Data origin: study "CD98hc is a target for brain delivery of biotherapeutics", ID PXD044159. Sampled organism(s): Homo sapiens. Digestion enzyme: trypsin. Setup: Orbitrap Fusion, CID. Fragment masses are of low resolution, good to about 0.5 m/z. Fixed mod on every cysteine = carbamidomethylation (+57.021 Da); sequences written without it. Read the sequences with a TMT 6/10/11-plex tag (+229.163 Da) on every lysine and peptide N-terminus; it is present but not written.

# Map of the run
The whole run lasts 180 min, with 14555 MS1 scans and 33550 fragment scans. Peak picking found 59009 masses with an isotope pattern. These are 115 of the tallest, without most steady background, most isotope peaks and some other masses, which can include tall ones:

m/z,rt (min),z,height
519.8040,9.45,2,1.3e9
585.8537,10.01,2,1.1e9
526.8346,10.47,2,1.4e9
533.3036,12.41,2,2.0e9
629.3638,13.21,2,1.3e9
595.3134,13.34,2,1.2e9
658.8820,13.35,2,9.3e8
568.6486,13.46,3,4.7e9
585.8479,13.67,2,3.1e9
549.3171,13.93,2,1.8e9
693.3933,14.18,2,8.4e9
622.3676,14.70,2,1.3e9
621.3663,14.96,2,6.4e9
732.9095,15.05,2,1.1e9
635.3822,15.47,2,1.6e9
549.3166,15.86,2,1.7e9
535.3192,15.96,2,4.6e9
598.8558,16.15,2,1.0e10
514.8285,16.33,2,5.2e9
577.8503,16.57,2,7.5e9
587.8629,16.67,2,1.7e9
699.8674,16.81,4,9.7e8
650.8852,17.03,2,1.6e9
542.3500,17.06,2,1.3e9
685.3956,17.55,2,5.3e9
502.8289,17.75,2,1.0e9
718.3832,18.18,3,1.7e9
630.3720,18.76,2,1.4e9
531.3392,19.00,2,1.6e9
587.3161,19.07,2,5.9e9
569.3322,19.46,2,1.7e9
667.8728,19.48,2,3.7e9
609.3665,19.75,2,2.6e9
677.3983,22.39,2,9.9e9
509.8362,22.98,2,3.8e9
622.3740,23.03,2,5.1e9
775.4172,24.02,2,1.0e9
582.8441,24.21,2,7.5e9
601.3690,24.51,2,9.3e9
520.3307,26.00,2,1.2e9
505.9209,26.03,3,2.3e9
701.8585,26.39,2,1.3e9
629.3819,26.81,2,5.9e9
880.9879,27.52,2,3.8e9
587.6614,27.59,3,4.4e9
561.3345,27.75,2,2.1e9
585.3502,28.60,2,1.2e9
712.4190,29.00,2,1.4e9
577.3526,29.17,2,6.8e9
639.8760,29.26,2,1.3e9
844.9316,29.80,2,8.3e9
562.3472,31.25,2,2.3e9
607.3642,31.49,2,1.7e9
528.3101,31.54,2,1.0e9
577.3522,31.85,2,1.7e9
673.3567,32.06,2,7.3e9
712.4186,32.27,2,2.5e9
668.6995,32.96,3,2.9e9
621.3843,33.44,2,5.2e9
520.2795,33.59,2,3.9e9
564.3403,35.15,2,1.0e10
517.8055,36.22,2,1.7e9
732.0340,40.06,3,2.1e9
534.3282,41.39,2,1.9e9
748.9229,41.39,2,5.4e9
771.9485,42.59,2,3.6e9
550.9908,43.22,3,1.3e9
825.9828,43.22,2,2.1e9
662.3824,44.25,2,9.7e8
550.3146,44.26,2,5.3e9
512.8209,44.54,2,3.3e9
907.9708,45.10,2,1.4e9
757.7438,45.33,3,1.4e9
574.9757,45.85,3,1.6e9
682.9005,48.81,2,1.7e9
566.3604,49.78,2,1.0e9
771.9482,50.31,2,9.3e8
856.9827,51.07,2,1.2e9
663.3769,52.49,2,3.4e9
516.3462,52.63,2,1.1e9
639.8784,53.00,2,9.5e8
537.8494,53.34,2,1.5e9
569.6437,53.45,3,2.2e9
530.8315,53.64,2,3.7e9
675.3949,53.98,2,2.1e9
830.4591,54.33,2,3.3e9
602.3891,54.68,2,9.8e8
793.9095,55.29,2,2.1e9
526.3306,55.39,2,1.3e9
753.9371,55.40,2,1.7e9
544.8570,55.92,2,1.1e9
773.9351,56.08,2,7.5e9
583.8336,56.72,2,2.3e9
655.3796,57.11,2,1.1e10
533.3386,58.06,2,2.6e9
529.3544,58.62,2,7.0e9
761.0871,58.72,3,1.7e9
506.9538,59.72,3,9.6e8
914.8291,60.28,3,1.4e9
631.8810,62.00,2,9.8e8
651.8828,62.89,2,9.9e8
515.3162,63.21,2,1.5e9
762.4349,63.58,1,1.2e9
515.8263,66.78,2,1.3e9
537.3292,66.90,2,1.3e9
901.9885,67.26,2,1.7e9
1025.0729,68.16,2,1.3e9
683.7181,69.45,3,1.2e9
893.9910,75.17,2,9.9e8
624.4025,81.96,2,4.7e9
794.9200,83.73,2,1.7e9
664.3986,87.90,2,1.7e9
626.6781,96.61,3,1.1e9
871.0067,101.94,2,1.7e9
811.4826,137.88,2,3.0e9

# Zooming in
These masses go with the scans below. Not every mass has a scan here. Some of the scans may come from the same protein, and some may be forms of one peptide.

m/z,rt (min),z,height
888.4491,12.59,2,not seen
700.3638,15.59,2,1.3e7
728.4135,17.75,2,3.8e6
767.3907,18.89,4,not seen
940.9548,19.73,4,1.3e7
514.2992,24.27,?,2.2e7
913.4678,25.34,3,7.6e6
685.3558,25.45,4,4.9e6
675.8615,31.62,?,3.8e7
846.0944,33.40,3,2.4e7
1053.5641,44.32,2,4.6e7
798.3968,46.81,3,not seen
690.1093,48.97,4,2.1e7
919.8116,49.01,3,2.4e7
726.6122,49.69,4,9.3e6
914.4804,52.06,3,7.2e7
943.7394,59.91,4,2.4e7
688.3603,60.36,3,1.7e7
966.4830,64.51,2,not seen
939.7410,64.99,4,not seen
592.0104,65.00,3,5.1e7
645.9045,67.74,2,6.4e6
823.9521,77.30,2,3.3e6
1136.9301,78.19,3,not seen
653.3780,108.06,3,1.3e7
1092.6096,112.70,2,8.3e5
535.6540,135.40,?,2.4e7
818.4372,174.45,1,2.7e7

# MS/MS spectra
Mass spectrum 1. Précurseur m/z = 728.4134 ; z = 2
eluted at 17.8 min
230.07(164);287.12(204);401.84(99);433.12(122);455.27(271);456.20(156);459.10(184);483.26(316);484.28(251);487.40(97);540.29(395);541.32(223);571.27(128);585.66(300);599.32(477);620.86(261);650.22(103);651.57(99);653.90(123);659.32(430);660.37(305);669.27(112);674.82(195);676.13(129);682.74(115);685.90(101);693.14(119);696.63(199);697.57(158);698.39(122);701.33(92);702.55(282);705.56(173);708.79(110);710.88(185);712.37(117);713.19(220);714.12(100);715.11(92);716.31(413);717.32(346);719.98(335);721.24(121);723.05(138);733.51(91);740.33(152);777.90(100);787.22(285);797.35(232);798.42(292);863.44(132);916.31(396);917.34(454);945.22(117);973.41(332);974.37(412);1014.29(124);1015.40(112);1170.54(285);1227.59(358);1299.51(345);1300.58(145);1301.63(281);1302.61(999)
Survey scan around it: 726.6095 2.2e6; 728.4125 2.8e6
Proposed sequence: GPVGP[Oxidation]SGP[Oxidation]P[Oxidation]GK [favoured]
From: Collagen alpha-1(III) chain (COL3A1, P02461), if the peptide is right
Annotated peaks:
433.12 y2
659.32 y4
716.31 y5
916.31 y7
973.41 y8
487.40 y8(2+)
585.66 y10(2+)
287.12 b1
483.26 b3
540.29 b4
740.33 b6
797.35 b7
455.27 a3
712.37 a6

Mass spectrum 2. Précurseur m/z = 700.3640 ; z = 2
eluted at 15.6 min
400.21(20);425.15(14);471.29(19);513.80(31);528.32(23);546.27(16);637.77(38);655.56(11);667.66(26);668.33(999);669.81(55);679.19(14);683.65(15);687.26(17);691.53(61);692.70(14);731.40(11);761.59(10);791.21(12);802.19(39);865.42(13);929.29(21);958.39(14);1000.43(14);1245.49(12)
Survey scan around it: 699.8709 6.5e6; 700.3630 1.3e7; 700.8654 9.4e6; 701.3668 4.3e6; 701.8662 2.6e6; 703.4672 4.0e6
Proposed sequence: GLAGP[Oxidation]P[Oxidation]GM[Oxidation]P[Oxidation]GPR [outside chance]
From: Collagen alpha-1(III) chain (COL3A1, P02461), if the peptide is right
Annotated peaks:
929.29 y9
400.21 b2
471.29 b3
528.32 b4
691.53 p-H2O(2+)

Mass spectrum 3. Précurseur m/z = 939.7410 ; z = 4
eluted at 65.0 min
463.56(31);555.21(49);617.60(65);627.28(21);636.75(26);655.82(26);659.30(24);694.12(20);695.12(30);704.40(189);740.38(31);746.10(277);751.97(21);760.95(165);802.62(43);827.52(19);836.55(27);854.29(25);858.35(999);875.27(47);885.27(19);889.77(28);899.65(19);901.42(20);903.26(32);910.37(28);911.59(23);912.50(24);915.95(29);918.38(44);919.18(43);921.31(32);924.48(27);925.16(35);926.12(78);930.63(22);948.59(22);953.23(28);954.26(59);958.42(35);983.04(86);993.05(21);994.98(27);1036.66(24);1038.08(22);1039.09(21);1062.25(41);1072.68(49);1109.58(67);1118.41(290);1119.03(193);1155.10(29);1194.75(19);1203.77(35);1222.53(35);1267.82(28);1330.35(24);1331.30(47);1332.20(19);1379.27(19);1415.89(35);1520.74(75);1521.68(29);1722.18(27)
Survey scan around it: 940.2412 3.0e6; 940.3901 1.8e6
Proposed sequence: unassigned

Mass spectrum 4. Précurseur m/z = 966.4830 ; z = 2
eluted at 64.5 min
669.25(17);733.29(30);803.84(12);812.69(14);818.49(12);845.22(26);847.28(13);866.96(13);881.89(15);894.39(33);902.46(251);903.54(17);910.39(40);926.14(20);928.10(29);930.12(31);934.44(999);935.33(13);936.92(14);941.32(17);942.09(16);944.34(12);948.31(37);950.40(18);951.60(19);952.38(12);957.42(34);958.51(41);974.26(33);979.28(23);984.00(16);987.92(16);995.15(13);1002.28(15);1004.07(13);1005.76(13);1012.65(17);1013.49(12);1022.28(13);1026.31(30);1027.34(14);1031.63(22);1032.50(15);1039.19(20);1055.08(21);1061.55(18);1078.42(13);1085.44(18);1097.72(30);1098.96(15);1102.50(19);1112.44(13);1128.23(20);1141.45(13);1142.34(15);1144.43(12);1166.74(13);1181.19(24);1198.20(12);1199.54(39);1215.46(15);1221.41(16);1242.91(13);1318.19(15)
Proposed sequence: GEM[Oxidation]GPAGIP[Oxidation]GAP[Oxidation]GLM[Oxidation]GAR [outside chance] or GEMGP[Oxidation]AGIP[Oxidation]GAP[Oxidation]GLM[Oxidation]GAR [outside chance]
From: Collagen alpha-1(III) chain (COL3A1, P02461), if the peptide is right
Annotated peaks (first sequence):
733.29 y7
974.26 y10
845.22 b7
958.51 b8
1199.54 b11

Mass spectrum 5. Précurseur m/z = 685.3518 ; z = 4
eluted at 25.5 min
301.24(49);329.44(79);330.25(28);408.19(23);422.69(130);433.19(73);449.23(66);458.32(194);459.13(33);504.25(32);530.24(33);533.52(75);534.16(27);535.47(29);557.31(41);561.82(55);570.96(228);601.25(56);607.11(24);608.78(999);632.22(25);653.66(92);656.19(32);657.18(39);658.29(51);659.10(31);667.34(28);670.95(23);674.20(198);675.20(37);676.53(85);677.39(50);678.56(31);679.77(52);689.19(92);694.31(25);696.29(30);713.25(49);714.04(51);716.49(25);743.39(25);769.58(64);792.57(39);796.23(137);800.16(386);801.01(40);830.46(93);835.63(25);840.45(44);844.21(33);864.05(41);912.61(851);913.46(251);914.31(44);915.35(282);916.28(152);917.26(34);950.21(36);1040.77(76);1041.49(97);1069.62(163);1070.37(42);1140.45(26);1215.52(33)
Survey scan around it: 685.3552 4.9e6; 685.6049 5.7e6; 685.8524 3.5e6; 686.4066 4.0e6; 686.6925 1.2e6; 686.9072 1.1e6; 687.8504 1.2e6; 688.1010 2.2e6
Proposed sequence: GENGSP[Oxidation]GAPGAP[Oxidation]GHP[Oxidation]GPP[Oxidation]GPVGPAGK [uncertain] or GENGSP[Oxidation]GAPGAPGHP[Oxidation]GP[Oxidation]P[Oxidation]GPVGPAGK [outside chance]
From: Collagen alpha-1(III) chain (COL3A1, P02461), if the peptide is right
Annotated peaks (first sequence):
433.19 y2
504.25 y3
601.25 y4
658.29 y5
743.39 y14(2+)
800.16 y15(2+)
864.05 y17(2+)
912.61 y18(2+)
608.78 y18(3+)
689.19 y21(3+)
530.24 b3
674.20 b5
422.69 b7(2+)
915.35 b8
458.32 b8(2+)
1140.45 b11
1069.62 b22(2+)
657.18 b5-NH3
1041.49 b21(2+) or a10
675.20 b5 M+1
916.28 b8 M+1

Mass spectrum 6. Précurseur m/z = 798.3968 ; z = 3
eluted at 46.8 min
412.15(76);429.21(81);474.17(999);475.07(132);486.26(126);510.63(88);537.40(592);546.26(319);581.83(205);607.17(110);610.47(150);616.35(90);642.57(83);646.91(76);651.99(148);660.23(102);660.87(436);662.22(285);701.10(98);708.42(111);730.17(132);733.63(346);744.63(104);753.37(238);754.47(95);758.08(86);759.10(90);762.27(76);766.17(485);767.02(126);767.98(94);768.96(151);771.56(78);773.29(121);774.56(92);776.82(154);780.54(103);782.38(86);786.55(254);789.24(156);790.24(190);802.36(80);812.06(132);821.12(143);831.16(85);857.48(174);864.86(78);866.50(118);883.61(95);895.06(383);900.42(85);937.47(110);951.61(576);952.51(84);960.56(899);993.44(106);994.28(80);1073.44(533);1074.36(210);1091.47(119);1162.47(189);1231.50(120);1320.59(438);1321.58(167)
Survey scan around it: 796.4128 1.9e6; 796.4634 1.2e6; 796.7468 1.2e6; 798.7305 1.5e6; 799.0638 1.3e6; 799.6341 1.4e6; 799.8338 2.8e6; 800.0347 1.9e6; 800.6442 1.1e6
Proposed sequence: GAAGPP[Oxidation]GPP[Oxidation]GAAGTP[Oxidation]GLQGMP[Oxidation]GER [outside chance]
From: Collagen alpha-1(III) chain (COL3A1, P02461), if the peptide is right
Annotated peaks:
474.17 y4
662.22 y6
790.24 y7
1073.44 y10
537.40 y10(2+)
1231.50 y12
616.35 y12(2+)
821.12 y17(2+)
429.21 b3
486.26 b4
753.37 b7
1091.47 b11
546.26 b11(2+)
1162.47 b12
581.83 b12(2+)
610.47 b13(2+)
1320.59 b14
660.87 b14(2+)
802.36 b17(2+)
866.50 b18(2+)
895.06 b19(2+)
960.56 b20(2+)
773.29 y7-NH3
412.15 b3-NH3
708.42 b15-H2O(2+)
857.48 b18-H2O(2+)
951.61 b20-H2O(2+)
651.99 y13(2+) or b14-H2O(2+)
475.07 y4 M+1
754.47 b7 M+1
1074.36 y10 M+1
1321.58 b14 M+1

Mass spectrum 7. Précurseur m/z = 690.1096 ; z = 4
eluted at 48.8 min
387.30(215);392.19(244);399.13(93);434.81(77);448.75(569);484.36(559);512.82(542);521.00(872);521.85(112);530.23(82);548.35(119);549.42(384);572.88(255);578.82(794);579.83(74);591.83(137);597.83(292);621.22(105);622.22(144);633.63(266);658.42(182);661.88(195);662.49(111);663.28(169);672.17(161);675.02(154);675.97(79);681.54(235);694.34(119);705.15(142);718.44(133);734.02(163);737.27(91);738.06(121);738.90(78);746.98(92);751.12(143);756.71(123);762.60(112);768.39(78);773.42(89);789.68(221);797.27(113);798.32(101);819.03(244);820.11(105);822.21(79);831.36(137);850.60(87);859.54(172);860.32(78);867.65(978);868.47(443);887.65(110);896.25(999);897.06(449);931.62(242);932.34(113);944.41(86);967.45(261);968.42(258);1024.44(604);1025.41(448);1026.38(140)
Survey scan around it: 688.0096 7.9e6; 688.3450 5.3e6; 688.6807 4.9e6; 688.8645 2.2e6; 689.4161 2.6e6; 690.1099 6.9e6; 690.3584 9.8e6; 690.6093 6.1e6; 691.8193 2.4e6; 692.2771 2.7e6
Proposed sequence: no peptide assigned

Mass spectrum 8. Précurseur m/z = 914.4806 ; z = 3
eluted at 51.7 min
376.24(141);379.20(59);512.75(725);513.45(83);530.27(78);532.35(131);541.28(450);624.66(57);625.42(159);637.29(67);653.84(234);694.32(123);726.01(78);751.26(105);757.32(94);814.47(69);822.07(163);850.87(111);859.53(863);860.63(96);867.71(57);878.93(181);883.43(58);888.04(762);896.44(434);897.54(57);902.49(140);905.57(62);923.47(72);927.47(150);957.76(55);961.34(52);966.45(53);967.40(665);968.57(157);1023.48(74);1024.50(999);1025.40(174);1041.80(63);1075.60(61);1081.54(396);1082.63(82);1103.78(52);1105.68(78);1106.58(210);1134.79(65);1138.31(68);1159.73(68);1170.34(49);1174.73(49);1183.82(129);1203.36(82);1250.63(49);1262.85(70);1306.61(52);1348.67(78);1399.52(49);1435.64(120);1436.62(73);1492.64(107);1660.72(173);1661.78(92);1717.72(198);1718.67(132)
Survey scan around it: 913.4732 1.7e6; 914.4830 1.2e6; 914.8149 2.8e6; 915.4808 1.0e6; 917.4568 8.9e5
Proposed sequence: GEGGPP[Oxidation]GVAGPP[Oxidation]GGSGPAGPP[Oxidation]GPQGVK [favoured]
From: Collagen alpha-1(III) chain (COL3A1, P02461), if the peptide is right
Annotated peaks:
376.24 y1
532.35 y3
757.32 y5
379.20 y5(2+)
814.47 y6
927.47 y7
1081.54 y9
541.28 y9(2+)
625.42 y11(2+)
1306.61 y12
653.84 y12(2+)
726.01 y14(2+)
888.04 y18(2+)
923.47 y19(2+)
1106.58 y23(2+)
530.27 b4
896.44 b8
967.40 b9
1348.67 b14
1435.64 b15
1492.64 b16
1660.72 b18
1717.72 b19
1105.68 b24(2+)
1183.82 b26(2+)
878.93 y18-H2O(2+)
637.29 b13-H2O(2+)
822.07 b18-H2O(2+)
1174.73 b26-H2O(2+)
512.75 y8(2+) or b10(2+)
859.53 y17(2+) or b19(2+)
1024.50 y8 or b10
897.54 b8 M+1
968.57 b9 M+1
1082.63 y9 M+1
1436.62 b15 M+1
1661.78 b18 M+1
1718.67 b19 M+1

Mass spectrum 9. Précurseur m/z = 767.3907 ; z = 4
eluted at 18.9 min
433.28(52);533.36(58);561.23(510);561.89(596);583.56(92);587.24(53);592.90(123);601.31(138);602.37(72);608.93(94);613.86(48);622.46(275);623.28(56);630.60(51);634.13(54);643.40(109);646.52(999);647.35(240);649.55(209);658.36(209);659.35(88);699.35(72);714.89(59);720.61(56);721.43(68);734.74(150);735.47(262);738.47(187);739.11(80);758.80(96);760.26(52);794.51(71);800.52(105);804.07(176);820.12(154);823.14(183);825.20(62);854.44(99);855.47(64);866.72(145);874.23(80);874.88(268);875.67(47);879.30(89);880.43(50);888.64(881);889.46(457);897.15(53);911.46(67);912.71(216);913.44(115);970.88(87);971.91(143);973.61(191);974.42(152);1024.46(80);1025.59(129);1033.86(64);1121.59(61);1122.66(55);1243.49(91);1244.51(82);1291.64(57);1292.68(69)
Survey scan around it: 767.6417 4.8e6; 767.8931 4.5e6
Proposed sequence: GDRGENGSP[Oxidation]GAPGAP[Oxidation]GHP[Oxidation]GPP[Oxidation]GPVGPAGK [uncertain]
From: Collagen alpha-1(III) chain (COL3A1, P02461), if the peptide is right
Annotated peaks:
433.28 y2
601.31 y4
658.36 y5
854.44 y7
911.46 y8
1024.46 y9
1121.59 y10
561.23 y10(2+)
1291.64 y12
646.52 y12(2+)
714.89 y13(2+)
912.71 y18(2+)
608.93 y18(3+)
1243.49 b11
622.46 b11(2+)
699.35 b13(2+)
820.12 b16(2+)
888.64 b17(2+)
592.90 b17(3+)
973.61 b19(2+)
649.55 b19(3+)
738.47 b22(3+)
804.07 b24(3+)
602.37 y4 M+1
659.35 y5 M+1
855.47 y7 M+1
1244.51 b11 M+1

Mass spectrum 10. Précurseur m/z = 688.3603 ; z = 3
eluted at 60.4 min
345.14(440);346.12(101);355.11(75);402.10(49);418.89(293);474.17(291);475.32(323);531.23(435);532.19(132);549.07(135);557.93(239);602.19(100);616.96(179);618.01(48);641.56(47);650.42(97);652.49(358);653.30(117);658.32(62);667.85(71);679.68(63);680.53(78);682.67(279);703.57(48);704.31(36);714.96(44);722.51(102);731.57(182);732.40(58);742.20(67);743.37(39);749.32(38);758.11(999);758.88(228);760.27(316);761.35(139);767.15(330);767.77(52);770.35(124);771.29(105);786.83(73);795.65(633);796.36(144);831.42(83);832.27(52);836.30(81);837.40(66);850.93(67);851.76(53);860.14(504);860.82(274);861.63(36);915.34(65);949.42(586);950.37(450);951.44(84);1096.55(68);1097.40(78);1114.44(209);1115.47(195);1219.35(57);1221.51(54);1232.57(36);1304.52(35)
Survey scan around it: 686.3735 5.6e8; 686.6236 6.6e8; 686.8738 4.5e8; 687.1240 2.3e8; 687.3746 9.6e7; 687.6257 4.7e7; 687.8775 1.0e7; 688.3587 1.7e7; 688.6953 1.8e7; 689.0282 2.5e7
Proposed sequence: GPP[Oxidation]GPQGLP[Oxidation]GLAGTAGEP[Oxidation]GR [favoured] or GP[Oxidation]PGPQGLP[Oxidation]GLAGTAGEP[Oxidation]GR [outside chance]
From: Collagen alpha-1(III) chain (COL3A1, P02461), if the peptide is right
Annotated peaks (first sequence):
345.14 y3
474.17 y4
531.23 y5
602.19 y6
760.27 y8
831.42 y9
1114.44 y12
557.93 y12(2+)
836.30 b7
418.89 b7(2+)
949.42 b8
475.32 b8(2+)
1232.57 b11
616.96 b11(2+)
652.49 b12(2+)
731.57 b14(2+)
767.15 b15(2+)
795.65 b16(2+)
860.14 b17(2+)
742.20 y8-H2O
1096.55 y12-H2O
722.51 b14-H2O(2+)
758.11 b15-H2O(2+)
850.93 b17-H2O(2+)
682.67 p-H2O(3+)
532.19 y5 M+1
743.37 y8-H2O M+1
832.27 y9 M+1
950.37 b8 M+1

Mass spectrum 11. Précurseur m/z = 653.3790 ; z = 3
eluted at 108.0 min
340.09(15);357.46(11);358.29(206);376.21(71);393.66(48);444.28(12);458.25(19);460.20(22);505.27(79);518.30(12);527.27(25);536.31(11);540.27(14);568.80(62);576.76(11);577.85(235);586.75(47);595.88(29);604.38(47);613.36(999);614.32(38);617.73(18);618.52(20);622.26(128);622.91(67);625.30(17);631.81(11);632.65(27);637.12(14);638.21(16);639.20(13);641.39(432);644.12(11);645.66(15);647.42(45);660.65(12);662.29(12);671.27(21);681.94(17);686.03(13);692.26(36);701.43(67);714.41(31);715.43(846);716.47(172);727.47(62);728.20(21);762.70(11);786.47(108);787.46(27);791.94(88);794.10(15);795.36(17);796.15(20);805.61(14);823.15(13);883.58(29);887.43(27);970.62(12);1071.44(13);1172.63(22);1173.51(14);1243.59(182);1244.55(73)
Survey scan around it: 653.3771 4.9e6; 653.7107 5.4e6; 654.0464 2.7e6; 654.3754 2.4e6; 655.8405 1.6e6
Proposed sequence: LGPISADSTTAPLEK [secure]
From: Tenascin-X (TNXB, P22105)
Annotated peaks:
376.21 y1
505.27 y2
715.43 y4
786.47 y5
393.66 y5(2+)
887.43 y6
595.88 y9(2+)
883.58 b7
1172.63 b10
1243.59 b11
727.47 b13(2+)
791.94 b14(2+)
527.27 b9-H2O(2+)
577.85 b10-H2O(2+)
613.36 b11-H2O(2+)
358.29 y4(2+) or y1-H2O
622.26 b11(2+) or y10-H2O(2+)
647.42 p-H2O(3+)
716.47 y4 M+1
787.46 y5 M+1
1173.51 b10 M+1
1244.55 b11 M+1

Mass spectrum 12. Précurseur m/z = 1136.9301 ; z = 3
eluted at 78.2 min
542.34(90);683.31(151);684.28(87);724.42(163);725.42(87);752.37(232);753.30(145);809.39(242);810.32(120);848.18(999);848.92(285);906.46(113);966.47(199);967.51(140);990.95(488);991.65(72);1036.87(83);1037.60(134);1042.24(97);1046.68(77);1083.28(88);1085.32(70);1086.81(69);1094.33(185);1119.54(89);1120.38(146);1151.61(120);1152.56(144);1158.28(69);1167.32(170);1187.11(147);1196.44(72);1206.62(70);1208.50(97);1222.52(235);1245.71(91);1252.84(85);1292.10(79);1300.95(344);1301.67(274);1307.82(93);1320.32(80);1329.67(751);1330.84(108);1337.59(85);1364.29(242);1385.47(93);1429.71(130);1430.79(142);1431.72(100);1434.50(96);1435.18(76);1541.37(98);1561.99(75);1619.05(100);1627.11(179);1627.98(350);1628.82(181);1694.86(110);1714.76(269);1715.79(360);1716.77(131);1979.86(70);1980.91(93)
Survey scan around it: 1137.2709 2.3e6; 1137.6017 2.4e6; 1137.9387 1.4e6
Proposed sequence: GPTGPIGPP[Oxidation]GPAGQP[Oxidation]GDKGEGGAP[Oxidation]GLP[Oxidation]GIAGPR [favoured]
From: Collagen alpha-1(III) chain (COL3A1, P02461), if the peptide is right
Annotated peaks:
683.31 y7
966.47 y10
1037.60 y11
1151.61 y13
1337.59 y15
1694.86 y16
848.18 y16(2+)
1979.86 y19
990.95 y19(2+)
1083.28 y21(2+)
1167.32 y23(2+)
1300.95 y26(2+)
1329.67 y27(2+)
1385.47 y28(2+)
1434.50 y29(2+)
1561.99 y32(2+)
542.34 b4
752.37 b6
809.39 b7
906.46 b8
1301.67 b13
1429.71 b14
1714.76 b17
1036.87 b18(2+)
1222.52 b23(2+)
1320.32 y27-H2O(2+)
848.92 b17-H2O(2+)
724.42 a6
991.65 a9
684.28 y7 M+1
753.30 b6 M+1
810.32 b7 M+1
967.51 y10 M+1
1430.79 b14 M+1
1980.91 y19 M+1

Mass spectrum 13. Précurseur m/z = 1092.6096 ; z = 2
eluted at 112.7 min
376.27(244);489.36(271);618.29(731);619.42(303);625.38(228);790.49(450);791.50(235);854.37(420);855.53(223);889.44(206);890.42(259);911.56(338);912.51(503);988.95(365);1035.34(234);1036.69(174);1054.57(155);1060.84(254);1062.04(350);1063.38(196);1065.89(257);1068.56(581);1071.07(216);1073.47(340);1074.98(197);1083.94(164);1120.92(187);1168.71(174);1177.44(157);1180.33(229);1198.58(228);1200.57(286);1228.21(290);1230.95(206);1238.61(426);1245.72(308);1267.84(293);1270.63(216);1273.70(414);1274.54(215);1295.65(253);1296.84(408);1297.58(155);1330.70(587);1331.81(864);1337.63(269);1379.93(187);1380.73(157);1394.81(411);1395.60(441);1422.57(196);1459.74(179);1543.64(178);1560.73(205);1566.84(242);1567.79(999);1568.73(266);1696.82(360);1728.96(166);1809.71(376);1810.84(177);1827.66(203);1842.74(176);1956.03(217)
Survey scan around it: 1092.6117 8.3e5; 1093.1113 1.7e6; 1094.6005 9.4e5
Proposed sequence: IGGPATQGPGMVVGDELK [secure]
From: Protein transport protein Sec23A (SEC23A, Q15436)
Annotated peaks:
376.27 y1
489.36 y2
618.29 y3
790.49 y5
889.44 y6
1273.70 y10
1330.70 y11
625.38 b5
854.37 b7
911.56 b8
1295.65 b12
1394.81 b13
1566.84 b15
619.42 y3 M+1
791.50 y5 M+1
855.53 b7 M+1
1274.54 y10 M+1

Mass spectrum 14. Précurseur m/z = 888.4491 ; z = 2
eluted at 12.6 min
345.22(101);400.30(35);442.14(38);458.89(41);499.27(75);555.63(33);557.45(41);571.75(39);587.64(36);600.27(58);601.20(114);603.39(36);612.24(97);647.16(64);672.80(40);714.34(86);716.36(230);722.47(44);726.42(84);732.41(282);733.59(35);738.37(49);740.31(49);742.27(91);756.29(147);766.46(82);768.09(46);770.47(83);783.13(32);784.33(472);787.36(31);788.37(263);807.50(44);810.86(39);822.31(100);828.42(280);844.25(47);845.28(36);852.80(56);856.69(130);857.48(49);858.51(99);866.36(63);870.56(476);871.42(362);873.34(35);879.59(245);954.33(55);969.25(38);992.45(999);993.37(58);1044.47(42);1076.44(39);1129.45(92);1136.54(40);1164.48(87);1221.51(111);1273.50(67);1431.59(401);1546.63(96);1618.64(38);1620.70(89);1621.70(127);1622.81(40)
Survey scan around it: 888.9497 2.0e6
Proposed sequence: DGTSGHP[Oxidation]GPIGP[Oxidation]P[Oxidation]GPR [favoured]
From: Collagen alpha-1(III) chain (COL3A1, P02461), if the peptide is right
Annotated peaks:
442.14 y4
612.24 y6
822.31 y8
992.45 y10
1129.45 y11
1273.50 y13
1431.59 y15
716.36 y15(2+)
345.22 b1
647.16 b5
784.33 b6
954.33 b8
1164.48 b10
1221.51 b11
756.29 a6
1136.54 a10
879.59 p-H2O(2+)
993.37 y10 M+1

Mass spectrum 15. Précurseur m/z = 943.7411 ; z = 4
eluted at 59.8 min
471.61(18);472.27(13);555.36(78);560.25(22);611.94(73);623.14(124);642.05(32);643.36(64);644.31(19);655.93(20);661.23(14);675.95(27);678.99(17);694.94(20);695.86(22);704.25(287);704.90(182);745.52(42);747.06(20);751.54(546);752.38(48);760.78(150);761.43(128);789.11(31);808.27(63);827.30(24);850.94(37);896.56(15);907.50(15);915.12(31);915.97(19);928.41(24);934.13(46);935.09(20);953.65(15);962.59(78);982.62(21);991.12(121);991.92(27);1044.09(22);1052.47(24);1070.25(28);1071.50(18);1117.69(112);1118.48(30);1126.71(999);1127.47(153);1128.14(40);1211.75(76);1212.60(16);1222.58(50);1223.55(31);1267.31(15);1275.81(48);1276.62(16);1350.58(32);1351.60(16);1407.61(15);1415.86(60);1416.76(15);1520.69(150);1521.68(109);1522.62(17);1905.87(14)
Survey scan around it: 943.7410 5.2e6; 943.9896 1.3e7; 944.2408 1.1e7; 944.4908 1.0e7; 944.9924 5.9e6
Proposed sequence: GDTGPP[Oxidation]GPQGLQGLP[Oxidation]GTGGPP[Oxidation]GENGKP[Oxidation]GEP[Oxidation]GPK [outside chance]
From: Collagen alpha-1(III) chain (COL3A1, P02461), if the peptide is right
Annotated peaks:
643.36 y4
934.13 y14(2+)
962.59 y15(2+)
991.12 y16(2+)
694.94 y17(3+)
1070.25 y18(2+)
1126.71 y19(2+)
751.54 y19(3+)
789.11 y20(3+)
1211.75 y21(2+)
808.27 y21(3+)
1275.81 y22(2+)
850.94 y22(3+)
560.25 b4
827.30 b7
1052.47 b9
1222.58 b11
1350.58 b12
704.25 b13(2+)
1520.69 b14
760.78 b14(2+)
1117.69 y19-H2O(2+)
644.31 y4 M+1
1223.55 b11 M+1
1351.60 b12 M+1
1521.68 b14 M+1

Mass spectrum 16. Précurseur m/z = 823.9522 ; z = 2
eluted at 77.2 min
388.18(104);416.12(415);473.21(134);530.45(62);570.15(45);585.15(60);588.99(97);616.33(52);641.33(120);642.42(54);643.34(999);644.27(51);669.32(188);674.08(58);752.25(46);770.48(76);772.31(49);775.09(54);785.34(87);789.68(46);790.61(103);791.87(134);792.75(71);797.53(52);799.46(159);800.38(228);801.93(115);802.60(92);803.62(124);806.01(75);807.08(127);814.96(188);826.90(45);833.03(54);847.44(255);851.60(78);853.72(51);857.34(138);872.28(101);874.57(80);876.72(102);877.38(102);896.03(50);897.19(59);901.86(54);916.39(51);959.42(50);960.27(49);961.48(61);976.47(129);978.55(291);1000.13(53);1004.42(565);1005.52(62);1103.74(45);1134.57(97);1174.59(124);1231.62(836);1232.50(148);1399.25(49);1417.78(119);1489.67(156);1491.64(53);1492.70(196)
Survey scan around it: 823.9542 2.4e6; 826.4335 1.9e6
Proposed sequence: GQ[Deamidated]PGVMGFP[Oxidation]GPK [secure]
From: Collagen alpha-1(III) chain (COL3A1, P02461) (or a close relative)
Annotated peaks:
473.21 y2
530.45 y3
643.34 y4
790.61 y5
847.44 y6
978.55 y7
1134.57 y9
1231.62 y10
616.33 y10(2+)
416.12 b2
570.15 b4
669.32 b5
800.38 b6
857.34 b7
1004.42 b8
1174.59 b10
961.48 y7-NH3
388.18 a2
641.33 a5
976.47 a8
814.96 p-H2O(2+)
644.27 y4 M+1
1005.52 b8 M+1
1232.50 y10 M+1

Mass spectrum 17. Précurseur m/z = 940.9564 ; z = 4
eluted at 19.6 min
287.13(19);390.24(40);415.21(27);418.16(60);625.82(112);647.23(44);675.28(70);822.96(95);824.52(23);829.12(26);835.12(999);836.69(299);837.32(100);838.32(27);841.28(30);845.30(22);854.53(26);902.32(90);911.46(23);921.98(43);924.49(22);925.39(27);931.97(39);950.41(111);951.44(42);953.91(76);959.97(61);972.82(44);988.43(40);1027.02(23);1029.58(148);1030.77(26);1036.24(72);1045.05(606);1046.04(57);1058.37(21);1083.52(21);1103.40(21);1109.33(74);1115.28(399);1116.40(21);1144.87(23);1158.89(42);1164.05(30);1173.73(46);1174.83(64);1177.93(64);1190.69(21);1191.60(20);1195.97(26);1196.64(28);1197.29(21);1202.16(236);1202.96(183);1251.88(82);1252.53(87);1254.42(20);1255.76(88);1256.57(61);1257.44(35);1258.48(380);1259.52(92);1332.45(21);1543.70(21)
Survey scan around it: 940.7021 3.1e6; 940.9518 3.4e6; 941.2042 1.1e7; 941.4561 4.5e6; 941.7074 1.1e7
Proposed sequence: GMP[Oxidation]GSPGGP[Oxidation]GSDGKP[Oxidation]GPP[Oxidation]GSQGESGRP[Oxidation]GPP[Oxidation]GPSGPR [favoured] or GMP[Oxidation]GSP[Oxidation]GGPGSDGKP[Oxidation]GP[Oxidation]PGSQGESGRP[Oxidation]GPP[Oxidation]GPSGPR [outside chance]
From: Collagen alpha-1(III) chain (COL3A1, P02461), if the peptide is right
Annotated peaks (first sequence):
837.32 y9
950.41 y10
625.82 y13(2+)
911.46 y19(2+)
959.97 y20(2+)
988.43 y21(2+)
1045.05 y22(2+)
1252.53 y24(2+)
835.12 y24(3+)
1543.70 y31(2+)
1029.58 y31(3+)
1115.28 y34(3+)
287.13 b1
418.16 b2
675.28 b5
1258.48 b12
836.69 b14(2+)
921.98 b16(2+)
1255.76 b23(2+)
390.24 a2
902.32 y19-H2O(2+) or y26(3+)
838.32 y9 M+1
951.44 y10 M+1
1259.52 b12 M+1

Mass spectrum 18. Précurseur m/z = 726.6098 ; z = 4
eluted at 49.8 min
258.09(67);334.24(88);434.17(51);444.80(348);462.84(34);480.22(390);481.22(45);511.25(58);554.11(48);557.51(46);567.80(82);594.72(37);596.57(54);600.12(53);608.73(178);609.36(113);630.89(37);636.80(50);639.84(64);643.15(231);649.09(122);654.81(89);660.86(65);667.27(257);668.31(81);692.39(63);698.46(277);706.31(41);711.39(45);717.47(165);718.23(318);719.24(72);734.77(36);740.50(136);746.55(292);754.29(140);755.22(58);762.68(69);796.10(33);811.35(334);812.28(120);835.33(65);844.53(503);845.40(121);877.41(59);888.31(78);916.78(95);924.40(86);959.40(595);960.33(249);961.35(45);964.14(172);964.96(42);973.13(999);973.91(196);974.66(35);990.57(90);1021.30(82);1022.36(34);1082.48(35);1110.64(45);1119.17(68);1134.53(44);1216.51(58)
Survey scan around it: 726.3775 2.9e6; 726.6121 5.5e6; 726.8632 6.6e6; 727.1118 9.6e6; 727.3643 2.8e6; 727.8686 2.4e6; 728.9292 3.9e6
Proposed sequence: GFP[Oxidation]GNP[Oxidation]GAP[Oxidation]GSPGPAGQQGAIGSP[Oxidation]GPAGPR [outside chance]
From: Collagen alpha-1(III) chain (COL3A1, P02461), if the peptide is right
Annotated peaks:
554.11 y6
667.27 y7
334.24 y7(2+)
754.29 y8
811.35 y9
924.40 y10
462.84 y10(2+)
654.81 y14(2+)
844.53 y19(2+)
916.78 y21(2+)
973.13 y22(2+)
434.17 b2
718.23 b5
888.31 b7
444.80 b7(2+)
959.40 b8
1216.51 b11
608.73 b11(2+)
990.57 b20(2+)
1119.17 b23(2+)
964.14 y22-H2O(2+)
480.22 y5-NH3 or b8(2+)
668.31 y7 M+1
719.24 b5 M+1
755.22 y8 M+1
812.28 y9 M+1
960.33 b8 M+1

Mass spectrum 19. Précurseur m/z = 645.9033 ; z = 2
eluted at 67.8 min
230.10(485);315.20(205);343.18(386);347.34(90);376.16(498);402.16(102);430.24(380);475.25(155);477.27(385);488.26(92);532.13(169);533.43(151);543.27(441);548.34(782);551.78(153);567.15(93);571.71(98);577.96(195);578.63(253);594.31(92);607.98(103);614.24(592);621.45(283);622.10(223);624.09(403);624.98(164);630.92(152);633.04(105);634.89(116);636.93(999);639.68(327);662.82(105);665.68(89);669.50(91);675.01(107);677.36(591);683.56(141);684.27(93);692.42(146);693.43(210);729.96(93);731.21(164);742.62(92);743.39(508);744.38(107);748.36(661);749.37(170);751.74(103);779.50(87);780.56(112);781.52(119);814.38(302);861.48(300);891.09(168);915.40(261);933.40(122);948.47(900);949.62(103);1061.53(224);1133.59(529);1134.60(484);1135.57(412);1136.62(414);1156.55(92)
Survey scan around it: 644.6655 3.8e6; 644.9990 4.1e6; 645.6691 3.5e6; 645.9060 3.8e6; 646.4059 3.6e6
Proposed sequence: LSLAEATK [secure]
From: Interferon-induced GTP-binding protein Mx2 (MX2, P20592)
Annotated peaks:
376.16 y1
477.27 y2
548.34 y3
677.36 y4
748.36 y5
861.48 y6
948.47 y7
343.18 b1
430.24 b2
543.27 b3
614.24 b4
743.39 b5
814.38 b6
915.40 b7
315.20 a1
402.16 a2
636.93 p-H2O(2+)
744.38 b5 M+1
749.37 y5 M+1
949.62 y7 M+1

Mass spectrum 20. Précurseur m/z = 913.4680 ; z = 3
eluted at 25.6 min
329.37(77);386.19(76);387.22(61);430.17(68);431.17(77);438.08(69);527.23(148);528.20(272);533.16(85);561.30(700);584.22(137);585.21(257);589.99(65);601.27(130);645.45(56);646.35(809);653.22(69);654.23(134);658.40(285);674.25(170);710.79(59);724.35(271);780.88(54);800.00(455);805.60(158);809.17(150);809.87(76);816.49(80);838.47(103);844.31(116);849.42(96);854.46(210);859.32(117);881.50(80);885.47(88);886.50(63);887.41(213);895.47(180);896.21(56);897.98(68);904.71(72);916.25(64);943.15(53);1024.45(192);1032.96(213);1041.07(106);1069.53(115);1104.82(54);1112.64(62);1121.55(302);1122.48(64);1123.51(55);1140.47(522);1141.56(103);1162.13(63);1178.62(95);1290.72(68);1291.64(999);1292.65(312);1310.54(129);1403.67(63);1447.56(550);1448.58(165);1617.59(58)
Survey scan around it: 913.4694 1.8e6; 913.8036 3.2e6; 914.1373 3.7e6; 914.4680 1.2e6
Proposed sequence: GENGSP[Oxidation]GAPGAP[Oxidation]GHP[Oxidation]GPP[Oxidation]GPVGPAGK [uncertain] or GENGSPGAP[Oxidation]GAP[Oxidation]GHP[Oxidation]GPP[Oxidation]GPVGPAGK [outside chance]
From: Collagen alpha-1(III) chain (COL3A1, P02461), if the peptide is right
Annotated peaks (first sequence):
601.27 y4
658.40 y5
854.46 y7
1024.45 y9
1121.55 y10
561.30 y10(2+)
1178.62 y11
589.99 y11(2+)
1291.64 y12
646.35 y12(2+)
800.00 y15(2+)
1032.96 y21(2+)
1162.13 y24(2+)
674.25 b5
844.31 b7
1140.47 b11
1310.54 b13
1447.56 b14
724.35 b14(2+)
780.88 b15(2+)
1617.59 b16
809.17 b16(2+)
943.15 b19(2+)
1041.07 b21(2+)
584.22 y4-NH3
887.41 a8
1069.53 b10 or b22(2+)
1141.56 b11 M+1
1292.65 y12 M+1
1448.58 b14 M+1

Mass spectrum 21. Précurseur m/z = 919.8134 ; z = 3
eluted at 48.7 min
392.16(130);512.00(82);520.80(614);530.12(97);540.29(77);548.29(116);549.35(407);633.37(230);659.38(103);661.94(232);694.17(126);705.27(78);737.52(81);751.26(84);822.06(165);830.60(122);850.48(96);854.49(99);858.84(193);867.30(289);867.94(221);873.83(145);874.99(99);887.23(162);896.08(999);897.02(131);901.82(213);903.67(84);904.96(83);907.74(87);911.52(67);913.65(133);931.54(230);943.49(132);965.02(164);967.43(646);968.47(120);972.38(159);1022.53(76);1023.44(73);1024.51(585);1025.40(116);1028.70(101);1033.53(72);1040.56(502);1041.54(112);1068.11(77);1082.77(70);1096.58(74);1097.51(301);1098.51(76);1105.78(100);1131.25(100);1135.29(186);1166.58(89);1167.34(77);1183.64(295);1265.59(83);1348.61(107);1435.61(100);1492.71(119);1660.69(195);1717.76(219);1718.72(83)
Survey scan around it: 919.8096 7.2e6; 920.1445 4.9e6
Proposed sequence: GEGGPP[Oxidation]GVAGPP[Oxidation]GGSGPAGPP[Oxidation]GP[Oxidation]QGVK [outside chance]
From: Collagen alpha-1(III) chain (COL3A1, P02461), if the peptide is right
Annotated peaks:
943.49 y7
1040.56 y8
520.80 y8(2+)
1097.51 y9
549.35 y9(2+)
1265.59 y11
633.37 y11(2+)
661.94 y12(2+)
705.27 y13(2+)
867.30 y17(2+)
896.08 y18(2+)
931.54 y19(2+)
530.12 b4
967.43 b9
1024.51 b10
1348.61 b14
1435.61 b15
1492.71 b16
1660.69 b18
1717.76 b19
907.74 b20(2+)
1022.53 y8-H2O
822.06 b18-H2O(2+)
850.48 b19-H2O(2+)
968.47 b9 M+1
1025.40 b10 M+1
1041.54 y8 M+1
1098.51 y9 M+1
1718.72 b19 M+1

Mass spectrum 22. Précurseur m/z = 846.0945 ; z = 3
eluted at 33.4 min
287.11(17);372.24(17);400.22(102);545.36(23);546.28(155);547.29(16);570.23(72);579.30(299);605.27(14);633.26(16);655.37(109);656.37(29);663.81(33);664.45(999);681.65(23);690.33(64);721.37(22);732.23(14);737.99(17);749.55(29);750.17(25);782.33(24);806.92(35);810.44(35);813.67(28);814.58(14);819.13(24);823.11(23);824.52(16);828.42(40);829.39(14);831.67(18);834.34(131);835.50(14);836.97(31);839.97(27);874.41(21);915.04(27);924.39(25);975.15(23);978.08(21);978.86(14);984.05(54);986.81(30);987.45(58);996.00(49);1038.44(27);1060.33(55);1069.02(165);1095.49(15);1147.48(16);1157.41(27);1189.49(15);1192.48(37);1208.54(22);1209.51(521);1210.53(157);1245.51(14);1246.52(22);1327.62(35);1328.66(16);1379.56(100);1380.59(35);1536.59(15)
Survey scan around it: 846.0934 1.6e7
Proposed sequence: GLP[Oxidation]GPP[Oxidation]GSNGNP[Oxidation]GP[Oxidation]P[Oxidation]GPSGSP[Oxidation]GK [uncertain] or GLP[Oxidation]GPP[Oxidation]GSNGNP[Oxidation]GPP[Oxidation]GP[Oxidation]SGSP[Oxidation]GK [outside chance]
From: Collagen alpha-1(III) chain (COL3A1, P02461), if the peptide is right
Annotated peaks (first sequence):
546.28 y3
633.26 y4
690.33 y5
874.41 y7
1157.41 y10
579.30 y10(2+)
1327.62 y12
664.45 y12(2+)
721.37 y13(2+)
806.92 y15(2+)
984.05 y19(2+)
1069.02 y21(2+)
287.11 b1
400.22 b2
570.23 b4
924.39 b8
1038.44 b9
1095.49 b10
1209.51 b11
1379.56 b13
996.00 b20(2+)
655.37 y12-H2O(2+)
1192.48 b11-NH3
915.04 b18-H2O(2+)
547.29 y3 M+1
1210.53 b11 M+1
1328.66 y12 M+1
1380.59 b13 M+1

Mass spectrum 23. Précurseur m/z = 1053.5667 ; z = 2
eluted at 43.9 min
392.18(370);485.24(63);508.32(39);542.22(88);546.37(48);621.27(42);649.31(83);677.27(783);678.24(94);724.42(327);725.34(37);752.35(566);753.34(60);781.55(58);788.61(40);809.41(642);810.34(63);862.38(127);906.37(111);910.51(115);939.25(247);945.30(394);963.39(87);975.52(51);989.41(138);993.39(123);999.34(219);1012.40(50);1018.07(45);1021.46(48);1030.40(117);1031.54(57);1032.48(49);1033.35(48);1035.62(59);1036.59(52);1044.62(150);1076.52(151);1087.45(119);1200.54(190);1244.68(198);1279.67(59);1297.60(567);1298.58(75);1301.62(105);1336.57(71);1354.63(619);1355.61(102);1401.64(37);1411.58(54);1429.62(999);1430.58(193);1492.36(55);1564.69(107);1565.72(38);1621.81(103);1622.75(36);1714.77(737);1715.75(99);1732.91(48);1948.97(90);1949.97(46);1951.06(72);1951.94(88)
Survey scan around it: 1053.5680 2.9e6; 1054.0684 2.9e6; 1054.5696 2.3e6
Proposed sequence: no confident match

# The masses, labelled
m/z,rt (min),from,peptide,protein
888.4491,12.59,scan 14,DGTSGHP[Oxidation]GPIGP[Oxidation]P[Oxidation]GPR (uncertain),"COL3A1, if the peptide is right"
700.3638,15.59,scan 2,GLAGP[Oxidation]P[Oxidation]GM[Oxidation]P[Oxidation]GPR (only a guess),"COL3A1, if the peptide is right"
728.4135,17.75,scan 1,GPVGP[Oxidation]SGP[Oxidation]P[Oxidation]GK (uncertain),"COL3A1, if the peptide is right"
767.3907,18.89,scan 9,GDRGENGSP[Oxidation]GAPGAP[Oxidation]GHP[Oxidation]GPP[Oxidation]GPVGPAGK (only a guess),"COL3A1, if the peptide is right"
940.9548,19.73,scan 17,GMP[Oxidation]GSPGGP[Oxidation]GSDGKP[Oxidation]GPP[Oxidation]GSQGESGRP[Oxidation]GPP[Oxidation]GPSGPR (uncertain),"COL3A1, if the peptide is right"
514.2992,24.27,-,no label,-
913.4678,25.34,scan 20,GENGSP[Oxidation]GAPGAP[Oxidation]GHP[Oxidation]GPP[Oxidation]GPVGPAGK (only a guess),"COL3A1, if the peptide is right"
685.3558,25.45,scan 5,GENGSP[Oxidation]GAPGAP[Oxidation]GHP[Oxidation]GPP[Oxidation]GPVGPAGK (uncertain),"COL3A1, if the peptide is right"
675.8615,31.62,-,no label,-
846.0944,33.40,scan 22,GLP[Oxidation]GPP[Oxidation]GSNGNP[Oxidation]GP[Oxidation]P[Oxidation]GPSGSP[Oxidation]GK (uncertain),"COL3A1, if the peptide is right"
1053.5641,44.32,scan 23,no label,-
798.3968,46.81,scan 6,GAAGPP[Oxidation]GPP[Oxidation]GAAGTP[Oxidation]GLQGMP[Oxidation]GER (only a guess),"COL3A1, if the peptide is right"
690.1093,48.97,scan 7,no label,-
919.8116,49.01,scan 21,GEGGPP[Oxidation]GVAGPP[Oxidation]GGSGPAGPP[Oxidation]GP[Oxidation]QGVK (only a guess),"COL3A1, if the peptide is right"
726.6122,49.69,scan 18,GFP[Oxidation]GNP[Oxidation]GAP[Oxidation]GSPGPAGQQGAIGSP[Oxidation]GPAGPR (only a guess),"COL3A1, if the peptide is right"
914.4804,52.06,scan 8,GEGGPP[Oxidation]GVAGPP[Oxidation]GGSGPAGPP[Oxidation]GPQGVK (uncertain),"COL3A1, if the peptide is right"
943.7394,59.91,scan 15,GDTGPP[Oxidation]GPQGLQGLP[Oxidation]GTGGPP[Oxidation]GENGKP[Oxidation]GEP[Oxidation]GPK (only a guess),"COL3A1, if the peptide is right"
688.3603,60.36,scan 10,GPP[Oxidation]GPQGLP[Oxidation]GLAGTAGEP[Oxidation]GR (uncertain),"COL3A1, if the peptide is right"
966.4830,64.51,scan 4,GEM[Oxidation]GPAGIP[Oxidation]GAP[Oxidation]GLM[Oxidation]GAR (only a guess),"COL3A1, if the peptide is right"
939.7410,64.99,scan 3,no label,-
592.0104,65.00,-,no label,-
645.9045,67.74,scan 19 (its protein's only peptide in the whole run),LSLAEATK,MX2 (rests on one peptide)
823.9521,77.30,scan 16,GQ[Deamidated]PGVMGFP[Oxidation]GPK,COL3A1 (or a close relative)
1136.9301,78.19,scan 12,GPTGPIGPP[Oxidation]GPAGQP[Oxidation]GDKGEGGAP[Oxidation]GLP[Oxidation]GIAGPR (uncertain),"COL3A1, if the peptide is right"
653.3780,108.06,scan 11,LGPISADSTTAPLEK,TNXB
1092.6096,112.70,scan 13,IGGPATQGPGMVVGDELK,SEC23A
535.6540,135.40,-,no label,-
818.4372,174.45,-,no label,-